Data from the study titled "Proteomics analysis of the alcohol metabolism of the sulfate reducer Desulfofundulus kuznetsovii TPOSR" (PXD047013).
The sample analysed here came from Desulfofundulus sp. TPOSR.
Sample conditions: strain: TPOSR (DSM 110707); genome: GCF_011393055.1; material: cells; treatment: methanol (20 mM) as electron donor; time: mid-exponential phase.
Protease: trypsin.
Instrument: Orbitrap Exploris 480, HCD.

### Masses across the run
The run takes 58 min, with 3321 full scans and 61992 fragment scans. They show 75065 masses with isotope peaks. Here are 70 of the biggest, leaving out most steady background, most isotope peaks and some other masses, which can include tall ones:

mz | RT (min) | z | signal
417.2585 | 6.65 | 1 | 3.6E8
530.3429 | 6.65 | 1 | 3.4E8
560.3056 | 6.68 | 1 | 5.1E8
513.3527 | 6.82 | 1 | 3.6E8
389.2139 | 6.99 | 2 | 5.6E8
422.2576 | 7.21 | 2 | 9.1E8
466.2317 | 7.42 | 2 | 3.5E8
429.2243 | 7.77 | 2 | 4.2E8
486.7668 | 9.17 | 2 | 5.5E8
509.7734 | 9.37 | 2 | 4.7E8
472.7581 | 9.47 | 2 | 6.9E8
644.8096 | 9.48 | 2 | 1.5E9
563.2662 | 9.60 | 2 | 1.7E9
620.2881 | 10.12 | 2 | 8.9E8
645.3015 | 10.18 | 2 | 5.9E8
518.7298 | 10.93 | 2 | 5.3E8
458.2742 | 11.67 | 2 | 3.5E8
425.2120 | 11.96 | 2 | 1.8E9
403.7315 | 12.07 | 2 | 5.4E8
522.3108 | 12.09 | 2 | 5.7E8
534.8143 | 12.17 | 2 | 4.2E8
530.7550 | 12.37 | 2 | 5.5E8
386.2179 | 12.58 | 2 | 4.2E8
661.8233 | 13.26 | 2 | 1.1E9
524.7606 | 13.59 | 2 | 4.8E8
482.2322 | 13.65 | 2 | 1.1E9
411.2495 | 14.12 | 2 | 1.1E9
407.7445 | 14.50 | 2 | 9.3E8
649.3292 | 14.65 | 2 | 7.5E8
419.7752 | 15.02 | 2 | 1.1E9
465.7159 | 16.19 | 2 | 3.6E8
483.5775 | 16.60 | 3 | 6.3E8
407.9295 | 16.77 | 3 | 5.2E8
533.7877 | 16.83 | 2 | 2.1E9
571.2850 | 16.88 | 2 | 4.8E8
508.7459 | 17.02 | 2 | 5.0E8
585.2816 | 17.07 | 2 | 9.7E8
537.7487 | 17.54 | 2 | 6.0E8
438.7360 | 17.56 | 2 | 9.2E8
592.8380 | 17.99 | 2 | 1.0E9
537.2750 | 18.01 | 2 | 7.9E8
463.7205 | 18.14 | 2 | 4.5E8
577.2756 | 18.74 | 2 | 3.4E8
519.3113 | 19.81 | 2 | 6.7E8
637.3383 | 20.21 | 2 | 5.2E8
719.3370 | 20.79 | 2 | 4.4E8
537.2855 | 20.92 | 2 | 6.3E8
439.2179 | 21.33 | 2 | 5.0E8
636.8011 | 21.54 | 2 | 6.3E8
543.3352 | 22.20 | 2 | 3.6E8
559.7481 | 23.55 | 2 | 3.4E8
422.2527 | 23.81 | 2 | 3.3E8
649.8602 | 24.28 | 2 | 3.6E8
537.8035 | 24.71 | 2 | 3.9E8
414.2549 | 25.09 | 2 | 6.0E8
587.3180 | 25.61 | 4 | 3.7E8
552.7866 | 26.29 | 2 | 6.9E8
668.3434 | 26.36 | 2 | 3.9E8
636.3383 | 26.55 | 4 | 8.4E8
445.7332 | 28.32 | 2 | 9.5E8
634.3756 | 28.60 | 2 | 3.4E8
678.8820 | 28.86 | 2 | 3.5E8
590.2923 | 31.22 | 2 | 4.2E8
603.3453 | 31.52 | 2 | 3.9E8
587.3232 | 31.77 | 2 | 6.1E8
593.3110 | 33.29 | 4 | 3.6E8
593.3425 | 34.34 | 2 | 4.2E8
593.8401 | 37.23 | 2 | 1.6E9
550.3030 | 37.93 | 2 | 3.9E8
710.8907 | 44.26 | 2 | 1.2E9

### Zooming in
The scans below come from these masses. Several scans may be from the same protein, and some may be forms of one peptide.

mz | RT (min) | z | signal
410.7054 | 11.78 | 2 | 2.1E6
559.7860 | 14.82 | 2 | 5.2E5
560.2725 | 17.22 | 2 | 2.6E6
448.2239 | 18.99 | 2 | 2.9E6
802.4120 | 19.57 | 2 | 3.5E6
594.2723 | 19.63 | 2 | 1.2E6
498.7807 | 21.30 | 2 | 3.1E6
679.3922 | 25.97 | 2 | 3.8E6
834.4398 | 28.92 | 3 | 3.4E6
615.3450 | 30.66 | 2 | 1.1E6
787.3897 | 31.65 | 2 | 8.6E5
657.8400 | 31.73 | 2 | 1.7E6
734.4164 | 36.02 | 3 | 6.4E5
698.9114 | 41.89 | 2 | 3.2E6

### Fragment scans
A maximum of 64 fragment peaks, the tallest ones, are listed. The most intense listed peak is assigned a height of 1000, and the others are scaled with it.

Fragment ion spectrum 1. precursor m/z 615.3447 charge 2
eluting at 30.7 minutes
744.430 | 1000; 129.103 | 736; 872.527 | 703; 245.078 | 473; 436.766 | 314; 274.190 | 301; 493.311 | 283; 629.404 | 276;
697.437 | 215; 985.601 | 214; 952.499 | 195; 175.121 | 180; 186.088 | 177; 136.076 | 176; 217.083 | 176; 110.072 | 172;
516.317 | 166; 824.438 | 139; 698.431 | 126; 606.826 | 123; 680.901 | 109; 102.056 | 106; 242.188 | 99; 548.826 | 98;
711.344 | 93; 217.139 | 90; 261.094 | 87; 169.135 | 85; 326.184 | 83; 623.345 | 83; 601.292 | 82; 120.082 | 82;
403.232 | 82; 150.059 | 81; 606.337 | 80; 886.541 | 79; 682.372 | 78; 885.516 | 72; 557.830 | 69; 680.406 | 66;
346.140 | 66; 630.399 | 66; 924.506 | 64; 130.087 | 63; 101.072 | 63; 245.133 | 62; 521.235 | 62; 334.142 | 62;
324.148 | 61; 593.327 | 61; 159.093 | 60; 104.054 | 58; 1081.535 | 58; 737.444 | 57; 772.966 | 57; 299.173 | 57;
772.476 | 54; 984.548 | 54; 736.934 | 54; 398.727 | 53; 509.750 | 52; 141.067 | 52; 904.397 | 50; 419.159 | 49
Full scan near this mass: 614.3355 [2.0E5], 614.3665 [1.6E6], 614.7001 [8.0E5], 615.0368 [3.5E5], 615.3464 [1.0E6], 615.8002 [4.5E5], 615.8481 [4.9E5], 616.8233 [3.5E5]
Sequences that fit: {"DEVKELLEVR": "almost certain"}
Fragment assignments:
102.056: E immonium
175.121: y(1)
217.083: a(2)
245.078: b(2)
274.190: y(2)
403.232: y(3)
493.311: y(8)++
516.317: y(4)
548.826: y(9)-H2O++
557.830: y(9)++
601.292: b(5)
606.337: parent-H2O++
606.826: parent-NH3++
629.404: y(5)
886.541: y(7)
985.601: y(8)

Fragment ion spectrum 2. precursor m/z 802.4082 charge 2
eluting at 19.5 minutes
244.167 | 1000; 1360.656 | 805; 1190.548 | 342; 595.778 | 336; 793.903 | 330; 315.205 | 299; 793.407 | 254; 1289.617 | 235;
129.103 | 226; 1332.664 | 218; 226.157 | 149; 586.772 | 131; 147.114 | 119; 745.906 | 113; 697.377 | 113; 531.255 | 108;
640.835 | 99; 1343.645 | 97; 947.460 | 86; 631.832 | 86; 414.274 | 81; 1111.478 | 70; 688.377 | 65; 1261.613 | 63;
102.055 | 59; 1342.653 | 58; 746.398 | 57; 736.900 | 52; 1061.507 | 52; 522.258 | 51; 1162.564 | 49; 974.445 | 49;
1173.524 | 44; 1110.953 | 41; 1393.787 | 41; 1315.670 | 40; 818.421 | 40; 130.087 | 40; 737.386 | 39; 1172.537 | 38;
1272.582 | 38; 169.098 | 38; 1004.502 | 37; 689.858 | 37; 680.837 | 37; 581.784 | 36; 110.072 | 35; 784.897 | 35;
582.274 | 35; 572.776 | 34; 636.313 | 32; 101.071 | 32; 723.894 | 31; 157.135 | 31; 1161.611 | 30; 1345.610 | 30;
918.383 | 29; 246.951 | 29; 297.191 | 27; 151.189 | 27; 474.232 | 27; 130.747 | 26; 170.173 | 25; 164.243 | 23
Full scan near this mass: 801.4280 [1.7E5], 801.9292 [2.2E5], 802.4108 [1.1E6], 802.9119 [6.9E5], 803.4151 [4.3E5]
Sequences that fit: {"QTVRDFAENEVAPK": "highly likely"}
Fragment assignments:
101.071: a(1)
102.055: E immonium
129.103: y(1)-H2O
130.087: y(1)-NH3
147.114: y(1)
169.098: AP internal
226.157: y(2)-H2O
244.167: y(2)
297.191: y(3)-H2O
315.205: y(3)
414.274: y(4)
474.232: b(8)++
531.255: b(9)++
586.772: b(10)-H2O++
595.778: b(10)++
636.313: b(11)-H2O++
680.837: b(12)++
793.407: parent-H2O++
793.903: parent-NH3++
818.421: b(7)
947.460: b(8)
1004.502: y(9)
1061.507: b(9)
1172.537: b(10)-H2O
1173.524: b(10)-NH3
1190.548: b(10)
1272.582: b(11)-NH3
1289.617: b(11)
1332.664: a(12)
1342.653: b(12)-H2O
1360.656: b(12)

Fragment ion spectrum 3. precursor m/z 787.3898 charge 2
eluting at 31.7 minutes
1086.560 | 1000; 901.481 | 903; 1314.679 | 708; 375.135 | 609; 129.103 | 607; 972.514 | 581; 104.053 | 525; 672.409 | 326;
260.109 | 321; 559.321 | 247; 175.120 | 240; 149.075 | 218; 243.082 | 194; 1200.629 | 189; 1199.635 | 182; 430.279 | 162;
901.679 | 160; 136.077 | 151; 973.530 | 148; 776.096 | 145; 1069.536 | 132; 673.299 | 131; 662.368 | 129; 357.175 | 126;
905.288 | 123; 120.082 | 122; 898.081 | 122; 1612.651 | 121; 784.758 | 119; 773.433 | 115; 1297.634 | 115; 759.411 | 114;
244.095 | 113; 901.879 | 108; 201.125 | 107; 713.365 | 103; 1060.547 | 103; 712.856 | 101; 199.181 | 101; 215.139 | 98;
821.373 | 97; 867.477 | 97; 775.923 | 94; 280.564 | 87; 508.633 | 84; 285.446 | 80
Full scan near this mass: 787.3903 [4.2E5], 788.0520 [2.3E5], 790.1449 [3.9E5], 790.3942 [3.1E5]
Sequences that fit: {"MQDLNANDIEAAIR": "almost certain"}
Fragment assignments:
104.053: M immonium
175.120: y(1)
243.082: b(2)-NH3
244.095: QD internal
260.109: b(2)
375.135: b(3)
430.279: y(4)
559.321: y(5)
672.409: y(6)
673.299: b(6)
712.856: y(13)-H2O++
713.365: y(13)-NH3++
901.481: y(8)
972.514: y(9)
1069.536: y(10)-NH3
1086.560: y(10)
1199.635: y(11)
1200.629: y(11) isotope
1297.634: y(12)-NH3
1314.679: y(12)

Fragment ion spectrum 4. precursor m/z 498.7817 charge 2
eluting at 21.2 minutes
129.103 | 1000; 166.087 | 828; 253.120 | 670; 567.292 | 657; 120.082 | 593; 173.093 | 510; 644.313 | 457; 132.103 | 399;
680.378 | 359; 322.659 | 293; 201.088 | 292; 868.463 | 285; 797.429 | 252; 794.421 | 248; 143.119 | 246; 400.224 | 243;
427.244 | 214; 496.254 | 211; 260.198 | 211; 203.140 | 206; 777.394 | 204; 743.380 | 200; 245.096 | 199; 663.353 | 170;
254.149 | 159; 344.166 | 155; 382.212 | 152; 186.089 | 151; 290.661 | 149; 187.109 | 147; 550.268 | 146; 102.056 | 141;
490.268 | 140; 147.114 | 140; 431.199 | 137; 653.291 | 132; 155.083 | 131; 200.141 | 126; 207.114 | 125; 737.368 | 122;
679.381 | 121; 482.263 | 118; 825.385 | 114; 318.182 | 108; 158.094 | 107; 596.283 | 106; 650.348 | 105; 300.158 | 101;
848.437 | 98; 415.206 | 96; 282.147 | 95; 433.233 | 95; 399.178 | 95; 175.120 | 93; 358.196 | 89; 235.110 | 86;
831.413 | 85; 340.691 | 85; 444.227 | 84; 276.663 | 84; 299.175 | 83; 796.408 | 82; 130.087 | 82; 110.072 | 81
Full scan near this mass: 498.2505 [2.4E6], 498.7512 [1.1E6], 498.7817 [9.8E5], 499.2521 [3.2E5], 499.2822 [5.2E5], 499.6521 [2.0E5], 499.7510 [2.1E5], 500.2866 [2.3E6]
Sequences that fit: {"KAFFQDLK": "highly likely"}
Fragment assignments:
120.082: F immonium
129.103: y(1)-H2O
130.087: y(1)-NH3
147.114: y(1)
200.141: b(2)
260.198: y(2)
358.196: y(3)-NH3
490.268: parent-NH3++
650.348: y(5)
737.368: b(6)
797.429: y(6)
868.463: y(7)

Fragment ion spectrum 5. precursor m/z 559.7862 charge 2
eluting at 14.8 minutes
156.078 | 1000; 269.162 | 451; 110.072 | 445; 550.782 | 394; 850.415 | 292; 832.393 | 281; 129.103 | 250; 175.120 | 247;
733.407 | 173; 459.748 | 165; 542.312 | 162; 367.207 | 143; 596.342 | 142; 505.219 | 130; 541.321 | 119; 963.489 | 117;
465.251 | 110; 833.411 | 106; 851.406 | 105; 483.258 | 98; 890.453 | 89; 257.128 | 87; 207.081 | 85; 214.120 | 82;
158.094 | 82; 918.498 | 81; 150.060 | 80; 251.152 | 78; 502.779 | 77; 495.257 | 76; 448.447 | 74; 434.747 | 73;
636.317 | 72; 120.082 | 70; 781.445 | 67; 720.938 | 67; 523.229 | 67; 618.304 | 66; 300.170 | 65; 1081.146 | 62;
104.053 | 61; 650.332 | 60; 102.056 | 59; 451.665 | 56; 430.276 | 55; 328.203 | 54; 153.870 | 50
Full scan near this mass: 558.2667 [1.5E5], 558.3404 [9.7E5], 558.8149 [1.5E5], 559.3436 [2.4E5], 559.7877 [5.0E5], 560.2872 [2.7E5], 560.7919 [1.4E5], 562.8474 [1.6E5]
Sequences that fit: {"EAGQHLVDIH": "almost certain"}
Fragment assignments:
102.056: a(1)
110.072: H immonium
156.078: y(1)
251.152: y(2)-H2O
257.128: AGQ internal
269.162: y(2)
367.207: y(6)++
459.748: y(8)++
465.251: y(4)-H2O
483.258: y(4)
495.257: y(9)++
505.219: b(5)-H2O
523.229: b(5)
550.782: parent-H2O++
596.342: y(5)
618.304: b(6)-H2O
636.317: b(6)
733.407: y(6)
832.393: b(8)-H2O
850.415: b(8)
918.498: y(8)
963.489: b(9)

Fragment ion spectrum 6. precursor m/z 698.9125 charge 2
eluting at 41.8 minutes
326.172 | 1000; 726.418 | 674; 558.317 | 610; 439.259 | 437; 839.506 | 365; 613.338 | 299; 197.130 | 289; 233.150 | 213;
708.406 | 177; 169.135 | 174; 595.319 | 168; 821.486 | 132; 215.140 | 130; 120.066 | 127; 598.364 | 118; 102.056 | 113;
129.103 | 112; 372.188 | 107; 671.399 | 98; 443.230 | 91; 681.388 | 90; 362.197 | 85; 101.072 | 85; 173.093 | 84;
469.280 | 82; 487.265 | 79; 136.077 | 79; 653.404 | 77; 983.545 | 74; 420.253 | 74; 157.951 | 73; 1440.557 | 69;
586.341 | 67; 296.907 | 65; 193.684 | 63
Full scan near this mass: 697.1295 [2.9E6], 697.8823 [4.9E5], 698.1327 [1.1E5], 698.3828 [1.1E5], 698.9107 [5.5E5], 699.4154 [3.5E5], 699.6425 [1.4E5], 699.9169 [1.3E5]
Sequences that fit: {"TAAQAGLIIPVEIT": "almost certain"}
Fragment assignments:
101.072: Q immonium
102.056: y(1)-H2O
120.066: y(1)
169.135: PV-CO internal
173.093: b(2)
197.130: PV internal
215.140: y(2)-H2O
233.150: y(2)
326.172: PVE internal
362.197: y(3)
372.188: b(4)
439.259: IPVE internal
443.230: b(5)
558.317: y(5)
595.319: b(7)-H2O
613.338: b(7)
653.404: y(6)-H2O
671.399: y(6)
708.406: b(8)-H2O
726.418: b(8)
821.486: b(9)-H2O
839.506: b(9)

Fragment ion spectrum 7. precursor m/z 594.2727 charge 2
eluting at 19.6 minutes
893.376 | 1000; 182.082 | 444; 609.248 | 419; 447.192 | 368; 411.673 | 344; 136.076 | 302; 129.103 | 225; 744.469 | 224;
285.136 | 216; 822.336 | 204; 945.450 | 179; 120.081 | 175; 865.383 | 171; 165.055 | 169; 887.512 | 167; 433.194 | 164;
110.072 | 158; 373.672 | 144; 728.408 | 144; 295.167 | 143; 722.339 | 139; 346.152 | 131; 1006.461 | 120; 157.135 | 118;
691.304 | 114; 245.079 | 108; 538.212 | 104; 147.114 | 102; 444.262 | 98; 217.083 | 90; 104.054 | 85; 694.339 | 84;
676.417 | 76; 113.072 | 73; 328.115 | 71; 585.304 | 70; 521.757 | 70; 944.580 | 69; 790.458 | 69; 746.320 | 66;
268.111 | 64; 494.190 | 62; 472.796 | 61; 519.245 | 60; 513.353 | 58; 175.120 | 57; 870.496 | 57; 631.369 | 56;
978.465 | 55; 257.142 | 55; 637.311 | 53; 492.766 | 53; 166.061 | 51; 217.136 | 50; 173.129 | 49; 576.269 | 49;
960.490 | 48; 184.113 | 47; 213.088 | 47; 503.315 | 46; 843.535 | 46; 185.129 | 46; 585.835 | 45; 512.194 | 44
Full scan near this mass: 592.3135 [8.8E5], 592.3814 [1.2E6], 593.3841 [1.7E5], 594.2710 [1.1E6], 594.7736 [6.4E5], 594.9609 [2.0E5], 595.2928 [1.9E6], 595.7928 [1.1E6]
Sequences that fit: {"FHPHGDMAIY": "almost certain"}
Fragment assignments:
104.054: M immonium
110.072: H immonium
120.081: F immonium
136.076: Y immonium
157.135: AI-CO internal
182.082: y(1)
185.129: AI internal
257.142: a(2)
285.136: b(2)
295.167: y(2)
346.152: b(6)++
411.673: b(7)++
447.192: b(8)++
519.245: b(4)
538.212: PHGDM internal
576.269: b(5)
609.248: PHGDMA internal
691.304: b(6)
822.336: b(7)
865.383: a(8)
893.376: b(8)
978.465: a(9)
1006.461: b(9)

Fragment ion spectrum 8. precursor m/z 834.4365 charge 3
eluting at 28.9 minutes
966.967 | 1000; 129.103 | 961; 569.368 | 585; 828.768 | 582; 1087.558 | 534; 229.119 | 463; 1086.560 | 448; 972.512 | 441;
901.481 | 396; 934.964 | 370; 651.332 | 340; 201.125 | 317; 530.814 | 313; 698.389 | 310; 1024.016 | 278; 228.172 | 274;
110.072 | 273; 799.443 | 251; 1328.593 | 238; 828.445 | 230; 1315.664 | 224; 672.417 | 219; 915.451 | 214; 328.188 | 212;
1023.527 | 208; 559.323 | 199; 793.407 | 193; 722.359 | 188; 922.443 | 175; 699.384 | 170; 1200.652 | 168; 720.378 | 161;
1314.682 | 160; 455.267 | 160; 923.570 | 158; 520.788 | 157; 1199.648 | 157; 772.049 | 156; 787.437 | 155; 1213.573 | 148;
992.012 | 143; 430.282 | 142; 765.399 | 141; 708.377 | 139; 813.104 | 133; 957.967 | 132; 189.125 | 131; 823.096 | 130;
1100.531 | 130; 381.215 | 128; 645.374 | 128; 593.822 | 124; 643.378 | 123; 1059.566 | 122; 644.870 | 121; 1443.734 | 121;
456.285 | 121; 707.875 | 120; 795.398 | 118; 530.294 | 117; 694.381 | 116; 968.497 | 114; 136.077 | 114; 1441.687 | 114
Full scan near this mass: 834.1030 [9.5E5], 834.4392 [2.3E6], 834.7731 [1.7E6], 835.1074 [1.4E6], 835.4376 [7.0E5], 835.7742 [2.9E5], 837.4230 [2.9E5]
Compared with scan 3, the neutral mass is about 927.52 Da heavier. Recurring here: that scan's y(4), y(5), y(6), y(8) and y(9).
Sequences that fit: {"VREIAETKMQDLN[Deamidated]ANDIEAAIR": "highly likely", "VREIAETKMQDLNANDIEAAIR at M+1": "less likely"}
Fragment assignments (first sequence):
201.125: DL-CO internal
229.119: DL internal
328.188: y(6)-NH3++
430.282: y(4)
455.267: b(8)-H2O++
520.788: b(9)-H2O++
559.323: y(5)
593.822: b(10)++
651.332: b(11)++
672.417: y(6)
698.389: b(6)
707.875: b(12)++
708.377: b(12)++ isotope
722.359: y(13)++
765.399: b(13)++
787.437: y(7)
799.443: b(7)
828.445: parent-H2O+++
828.768: parent-NH3+++
901.481: y(8)
915.451: b(16)++
957.967: y(17)-H2O++
966.967: y(17)++
972.512: y(9)
1087.558: y(10)
1200.652: y(11)
1315.664: y(12)
1443.734: y(13)

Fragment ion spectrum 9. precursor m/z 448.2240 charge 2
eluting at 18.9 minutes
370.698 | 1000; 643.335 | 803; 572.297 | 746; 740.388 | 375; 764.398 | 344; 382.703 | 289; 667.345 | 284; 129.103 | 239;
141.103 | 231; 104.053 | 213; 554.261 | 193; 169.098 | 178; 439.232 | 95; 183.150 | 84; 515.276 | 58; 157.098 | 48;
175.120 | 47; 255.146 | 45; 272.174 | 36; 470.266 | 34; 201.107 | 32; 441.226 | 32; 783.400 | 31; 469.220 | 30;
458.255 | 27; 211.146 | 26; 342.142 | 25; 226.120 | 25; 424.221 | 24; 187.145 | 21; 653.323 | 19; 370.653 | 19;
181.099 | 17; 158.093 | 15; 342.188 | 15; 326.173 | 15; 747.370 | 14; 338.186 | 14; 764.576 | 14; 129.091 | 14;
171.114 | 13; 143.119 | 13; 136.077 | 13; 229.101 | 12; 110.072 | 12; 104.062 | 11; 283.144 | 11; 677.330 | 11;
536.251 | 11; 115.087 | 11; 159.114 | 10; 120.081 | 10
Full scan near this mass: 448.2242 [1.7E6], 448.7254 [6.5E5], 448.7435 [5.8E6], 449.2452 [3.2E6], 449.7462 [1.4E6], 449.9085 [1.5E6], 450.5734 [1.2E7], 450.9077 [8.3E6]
Sequences that fit: {"MPLDTYR": "almost certain"}
Fragment assignments:
104.053: M immonium
136.077: Y immonium
158.093: y(1)-NH3
175.120: y(1)
201.107: a(2)
229.101: b(2)
326.173: PLD internal
338.186: y(2)
342.188: b(3)
382.703: y(6)++
439.232: y(3)
536.251: y(4)-H2O
554.261: y(4)
667.345: y(5)
747.370: y(6)-NH3
764.398: y(6)

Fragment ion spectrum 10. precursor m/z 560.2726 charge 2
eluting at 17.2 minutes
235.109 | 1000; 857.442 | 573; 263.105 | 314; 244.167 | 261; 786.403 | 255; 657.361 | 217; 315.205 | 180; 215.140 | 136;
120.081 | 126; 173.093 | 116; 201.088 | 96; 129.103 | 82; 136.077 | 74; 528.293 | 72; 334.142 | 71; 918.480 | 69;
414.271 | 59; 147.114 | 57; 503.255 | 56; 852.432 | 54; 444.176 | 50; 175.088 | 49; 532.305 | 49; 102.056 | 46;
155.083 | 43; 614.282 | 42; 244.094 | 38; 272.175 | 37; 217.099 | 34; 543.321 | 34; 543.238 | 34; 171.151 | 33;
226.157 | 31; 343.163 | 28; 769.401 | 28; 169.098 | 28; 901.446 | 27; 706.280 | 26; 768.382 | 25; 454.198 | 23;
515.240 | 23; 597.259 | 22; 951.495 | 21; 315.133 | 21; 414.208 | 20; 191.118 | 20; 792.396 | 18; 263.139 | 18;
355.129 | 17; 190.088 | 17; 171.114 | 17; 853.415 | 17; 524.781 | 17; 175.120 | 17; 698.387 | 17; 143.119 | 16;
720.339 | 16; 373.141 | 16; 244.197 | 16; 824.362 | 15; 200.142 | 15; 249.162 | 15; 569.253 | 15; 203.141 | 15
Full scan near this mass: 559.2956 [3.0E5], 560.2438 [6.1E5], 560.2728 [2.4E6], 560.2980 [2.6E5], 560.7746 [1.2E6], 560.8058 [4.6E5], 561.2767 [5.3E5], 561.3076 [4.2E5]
Relative to scan 2, this peptide measures about 484.27 Da lighter. Recurring here: scan 2's y(1), y(2), y(3) and y(4). Moved by the same mass: scan 2's b(7) to 334.142 (b(3) here), b(10) to 706.280 (b(6) here).
Sequences that fit: {"DFAENEVAPK": "almost certain"}
Fragment assignments:
102.056: E immonium
120.081: F immonium
129.103: y(1)-H2O
143.119: VA-CO internal
147.114: y(1)
169.098: AP internal
171.114: VA internal
173.093: AE-CO internal
201.088: AE internal
226.157: y(2)-H2O
235.109: a(2)
244.094: EN internal
244.167: y(2)
263.105: b(2)
315.133: AEN internal
315.205: y(3)
334.142: b(3)
343.163: NEV internal
414.271: y(4)
444.176: AENE internal
543.321: y(5)
657.361: y(6)
706.280: b(6)
786.403: y(7)
857.442: y(8)

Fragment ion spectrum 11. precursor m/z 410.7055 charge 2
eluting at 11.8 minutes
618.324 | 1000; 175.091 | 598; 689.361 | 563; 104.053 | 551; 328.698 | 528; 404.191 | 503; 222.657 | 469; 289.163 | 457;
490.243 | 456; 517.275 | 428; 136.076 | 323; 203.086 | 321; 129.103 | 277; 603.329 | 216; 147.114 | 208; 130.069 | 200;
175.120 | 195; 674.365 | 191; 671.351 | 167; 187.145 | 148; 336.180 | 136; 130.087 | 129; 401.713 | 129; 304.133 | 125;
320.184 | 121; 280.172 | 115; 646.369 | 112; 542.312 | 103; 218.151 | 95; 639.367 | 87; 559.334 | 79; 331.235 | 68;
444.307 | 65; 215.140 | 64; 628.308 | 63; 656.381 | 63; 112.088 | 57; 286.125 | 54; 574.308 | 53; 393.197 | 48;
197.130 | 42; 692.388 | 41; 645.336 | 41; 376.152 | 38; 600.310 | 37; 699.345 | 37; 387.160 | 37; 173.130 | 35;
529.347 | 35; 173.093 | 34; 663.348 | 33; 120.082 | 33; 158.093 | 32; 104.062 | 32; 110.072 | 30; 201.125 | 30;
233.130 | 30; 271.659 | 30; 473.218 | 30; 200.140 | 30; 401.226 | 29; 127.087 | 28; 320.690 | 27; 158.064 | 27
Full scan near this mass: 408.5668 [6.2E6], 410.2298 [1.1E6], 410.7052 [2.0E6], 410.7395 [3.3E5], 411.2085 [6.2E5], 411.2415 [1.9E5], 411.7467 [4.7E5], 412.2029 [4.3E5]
Sequences that fit: {"MATLDGGR": "almost certain"}
Fragment assignments:
104.053: M immonium
112.088: R-NH3 immonium
158.093: y(1)-NH3
173.093: AT internal
175.091: a(2)
175.120: y(1)
187.145: TL-CO internal
197.130: TL-H2O internal
203.086: b(2)
215.140: TL internal
286.125: b(3)-H2O
289.163: y(3)
304.133: b(3)
336.180: y(7)-H2O++
387.160: y(4)-NH3
404.191: y(4)
517.275: y(5)
600.310: y(6)-H2O
618.324: y(6)
671.351: y(7)-H2O
689.361: y(7)

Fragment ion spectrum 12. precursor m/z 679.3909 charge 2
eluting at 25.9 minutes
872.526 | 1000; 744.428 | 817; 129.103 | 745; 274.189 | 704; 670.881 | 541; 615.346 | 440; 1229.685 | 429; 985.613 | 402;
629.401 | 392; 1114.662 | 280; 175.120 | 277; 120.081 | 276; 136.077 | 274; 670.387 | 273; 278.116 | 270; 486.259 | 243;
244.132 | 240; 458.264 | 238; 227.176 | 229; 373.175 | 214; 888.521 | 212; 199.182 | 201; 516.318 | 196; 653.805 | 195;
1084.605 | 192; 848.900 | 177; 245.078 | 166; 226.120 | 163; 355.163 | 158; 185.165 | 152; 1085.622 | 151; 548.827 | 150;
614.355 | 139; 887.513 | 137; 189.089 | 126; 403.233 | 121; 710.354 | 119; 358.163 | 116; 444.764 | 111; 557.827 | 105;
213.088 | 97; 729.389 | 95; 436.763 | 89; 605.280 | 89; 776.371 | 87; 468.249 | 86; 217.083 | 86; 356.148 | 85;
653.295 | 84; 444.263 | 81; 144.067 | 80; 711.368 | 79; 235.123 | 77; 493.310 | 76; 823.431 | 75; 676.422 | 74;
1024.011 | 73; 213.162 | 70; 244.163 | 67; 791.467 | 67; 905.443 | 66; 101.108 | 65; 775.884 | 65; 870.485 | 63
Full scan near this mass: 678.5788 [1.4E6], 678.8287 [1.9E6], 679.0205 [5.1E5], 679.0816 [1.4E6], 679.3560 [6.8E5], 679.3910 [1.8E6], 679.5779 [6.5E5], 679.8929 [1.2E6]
Against scan 1, this peptide measures about 128.09 Da heavier. Recurring here: scan 1's y(1), y(2), y(3), y(4), y(5), y(8), y(8)++ and y(9)++. Moved by the same mass: that scan's b(2) to 373.175 (b(3) here), b(5) to 729.389 (b(6) here).
Sequences that fit: {"KDEVKELLEVR": "almost certain"}
Fragment assignments:
101.108: a(1)
175.120: y(1)
199.182: LL-CO internal
217.083: DE-CO internal
226.120: b(2)-H2O
227.176: LL internal
244.132: b(2)
245.078: DE internal
274.189: y(2)
355.163: b(3)-H2O
356.148: b(3)-NH3
373.175: b(3)
403.233: y(3)
486.259: EVKE internal
493.310: y(8)++
516.318: y(4)
548.827: y(9)-H2O++
557.827: y(9)++
615.346: y(10)++
629.401: y(5)
670.387: parent-H2O++
670.881: parent-NH3++
711.368: b(6)-H2O
729.389: b(6)
985.613: y(8)
1084.605: b(9)
1114.662: y(9)
1229.685: y(10)

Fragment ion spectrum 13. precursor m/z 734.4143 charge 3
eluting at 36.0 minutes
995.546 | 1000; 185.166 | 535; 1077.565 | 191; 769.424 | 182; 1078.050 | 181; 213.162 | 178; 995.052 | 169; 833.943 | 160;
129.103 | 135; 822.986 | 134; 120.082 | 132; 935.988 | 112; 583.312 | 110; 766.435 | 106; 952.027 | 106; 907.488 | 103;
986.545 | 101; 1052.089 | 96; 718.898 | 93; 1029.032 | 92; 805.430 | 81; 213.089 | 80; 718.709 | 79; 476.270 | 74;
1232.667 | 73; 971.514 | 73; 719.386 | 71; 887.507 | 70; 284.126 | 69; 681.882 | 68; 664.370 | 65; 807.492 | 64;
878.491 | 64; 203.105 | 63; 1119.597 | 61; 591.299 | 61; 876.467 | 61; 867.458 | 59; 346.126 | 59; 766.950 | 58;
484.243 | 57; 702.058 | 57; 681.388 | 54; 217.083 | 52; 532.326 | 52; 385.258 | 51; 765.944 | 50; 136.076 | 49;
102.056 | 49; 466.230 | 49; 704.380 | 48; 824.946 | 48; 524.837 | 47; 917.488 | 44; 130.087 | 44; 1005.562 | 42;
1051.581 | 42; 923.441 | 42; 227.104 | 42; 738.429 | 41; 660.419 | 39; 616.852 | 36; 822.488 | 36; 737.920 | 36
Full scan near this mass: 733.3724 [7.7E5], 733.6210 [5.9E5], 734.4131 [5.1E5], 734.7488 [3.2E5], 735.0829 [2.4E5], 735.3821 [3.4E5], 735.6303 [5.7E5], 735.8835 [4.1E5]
Sequences that fit: no confident match

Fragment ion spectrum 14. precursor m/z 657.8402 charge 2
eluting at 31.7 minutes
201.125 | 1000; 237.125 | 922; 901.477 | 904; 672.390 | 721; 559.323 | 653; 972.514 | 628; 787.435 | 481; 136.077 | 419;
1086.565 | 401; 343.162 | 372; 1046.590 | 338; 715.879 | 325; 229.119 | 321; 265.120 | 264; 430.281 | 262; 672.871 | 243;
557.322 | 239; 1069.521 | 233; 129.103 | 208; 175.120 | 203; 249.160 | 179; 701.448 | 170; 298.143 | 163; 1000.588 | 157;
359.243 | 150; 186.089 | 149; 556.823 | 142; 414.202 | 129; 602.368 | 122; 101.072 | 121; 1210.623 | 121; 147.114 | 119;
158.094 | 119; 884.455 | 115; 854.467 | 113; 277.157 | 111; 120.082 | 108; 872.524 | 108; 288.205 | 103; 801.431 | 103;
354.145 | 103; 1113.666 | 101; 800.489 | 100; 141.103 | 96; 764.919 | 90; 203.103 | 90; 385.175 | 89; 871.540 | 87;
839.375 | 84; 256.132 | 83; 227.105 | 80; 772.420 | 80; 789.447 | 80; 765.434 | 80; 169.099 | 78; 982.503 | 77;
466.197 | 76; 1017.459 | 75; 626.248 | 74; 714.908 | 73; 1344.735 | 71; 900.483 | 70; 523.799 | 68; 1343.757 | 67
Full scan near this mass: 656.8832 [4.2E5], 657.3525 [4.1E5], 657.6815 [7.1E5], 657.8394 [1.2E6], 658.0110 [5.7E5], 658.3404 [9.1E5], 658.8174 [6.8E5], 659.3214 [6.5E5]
Against scan 3, this peptide measures about 259.10 Da lighter. Recurring here: that scan's y(1), y(4), y(5), y(8), y(9) and y(10). Moved by the same mass: that scan's b(6) to 414.202 (b(4) here).
Sequences that fit: {"DLNANDIEAAIR": "almost certain"}
Fragment assignments:
158.094: y(1)-NH3
175.120: y(1)
186.089: NA internal
201.125: a(2)
229.119: b(2)
288.205: y(2)
343.162: b(3)
359.243: y(3)
414.202: b(4)
430.281: y(4)
559.323: y(5)
626.248: b(6)-NH3
787.435: y(7)
884.455: y(8)-NH3
901.477: y(8)
972.514: y(9)
1069.521: y(10)-NH3
1086.565: y(10)

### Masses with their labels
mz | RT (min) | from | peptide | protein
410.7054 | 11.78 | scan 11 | MATLDGGR | Acyl-CoA dehydrogenase (A0A1M6LLM1)
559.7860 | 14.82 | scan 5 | EAGQHLVDIH | DNA repair protein RecN (A0A1M6I6M8)
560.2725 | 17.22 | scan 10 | DFAENEVAPK | Acyl-CoA dehydrogenase (A0A1M6LLM1)
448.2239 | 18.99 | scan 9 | MPLDTYR | gyrA
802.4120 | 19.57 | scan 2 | QTVRDFAENEVAPK | Acyl-CoA dehydrogenase (A0A1M6LLM1)
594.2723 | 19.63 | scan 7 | FHPHGDMAIY | gyrA
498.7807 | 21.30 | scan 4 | KAFFQDLK | Putative redox protein (A0A1M6BCE9)
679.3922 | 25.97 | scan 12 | KDEVKELLEVR | GntR family transcriptional regulator, transcriptional repressor for pyruvate dehydrogenase complex (A0A1M6CW18)
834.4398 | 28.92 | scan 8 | VREIAETKMQDLN[Deamidated]ANDIEAAIR | rplK
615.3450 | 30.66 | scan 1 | DEVKELLEVR | GntR family transcriptional regulator, transcriptional repressor for pyruvate dehydrogenase complex (A0A1M6CW18)
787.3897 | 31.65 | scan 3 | MQDLNANDIEAAIR | rplK
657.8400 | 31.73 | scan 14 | DLNANDIEAAIR | rplK
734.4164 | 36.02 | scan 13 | unknown | -
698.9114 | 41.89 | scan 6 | TAAQAGLIIPVEIT | rplK

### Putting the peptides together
- Scans 1 and 12: 2 peptides of GntR family transcriptional regulator, transcriptional repressor for pyruvate dehydrogenase complex (SAMN02745219_00778, A0A1M6CW18, Desulfofundulus thermosubterraneus). These scans cover residues 95-105 of its 231 residues.
- Scans 2, 10 and 11: 3 peptides of Acyl-CoA dehydrogenase (SAMN02745219_03186, A0A1M6LLM1, Desulfofundulus thermosubterraneus). These scans cover residues 14-27 and 238-245 of its 381 residues.
- Scans 3, 6, 8 and 14: 4 peptides of Large ribosomal subunit protein uL11 (rplK, A0A1M6LZB5, Desulfofundulus thermosubterraneus). These scans cover residues 46-59 and 105-126 of its 142 residues.
- Scans 7 and 9: 2 peptides of DNA gyrase subunit A (gyrA, A0A1M6D0Y0, Desulfofundulus thermosubterraneus). These scans cover residues 78-87 and 518-524 of its 809 residues.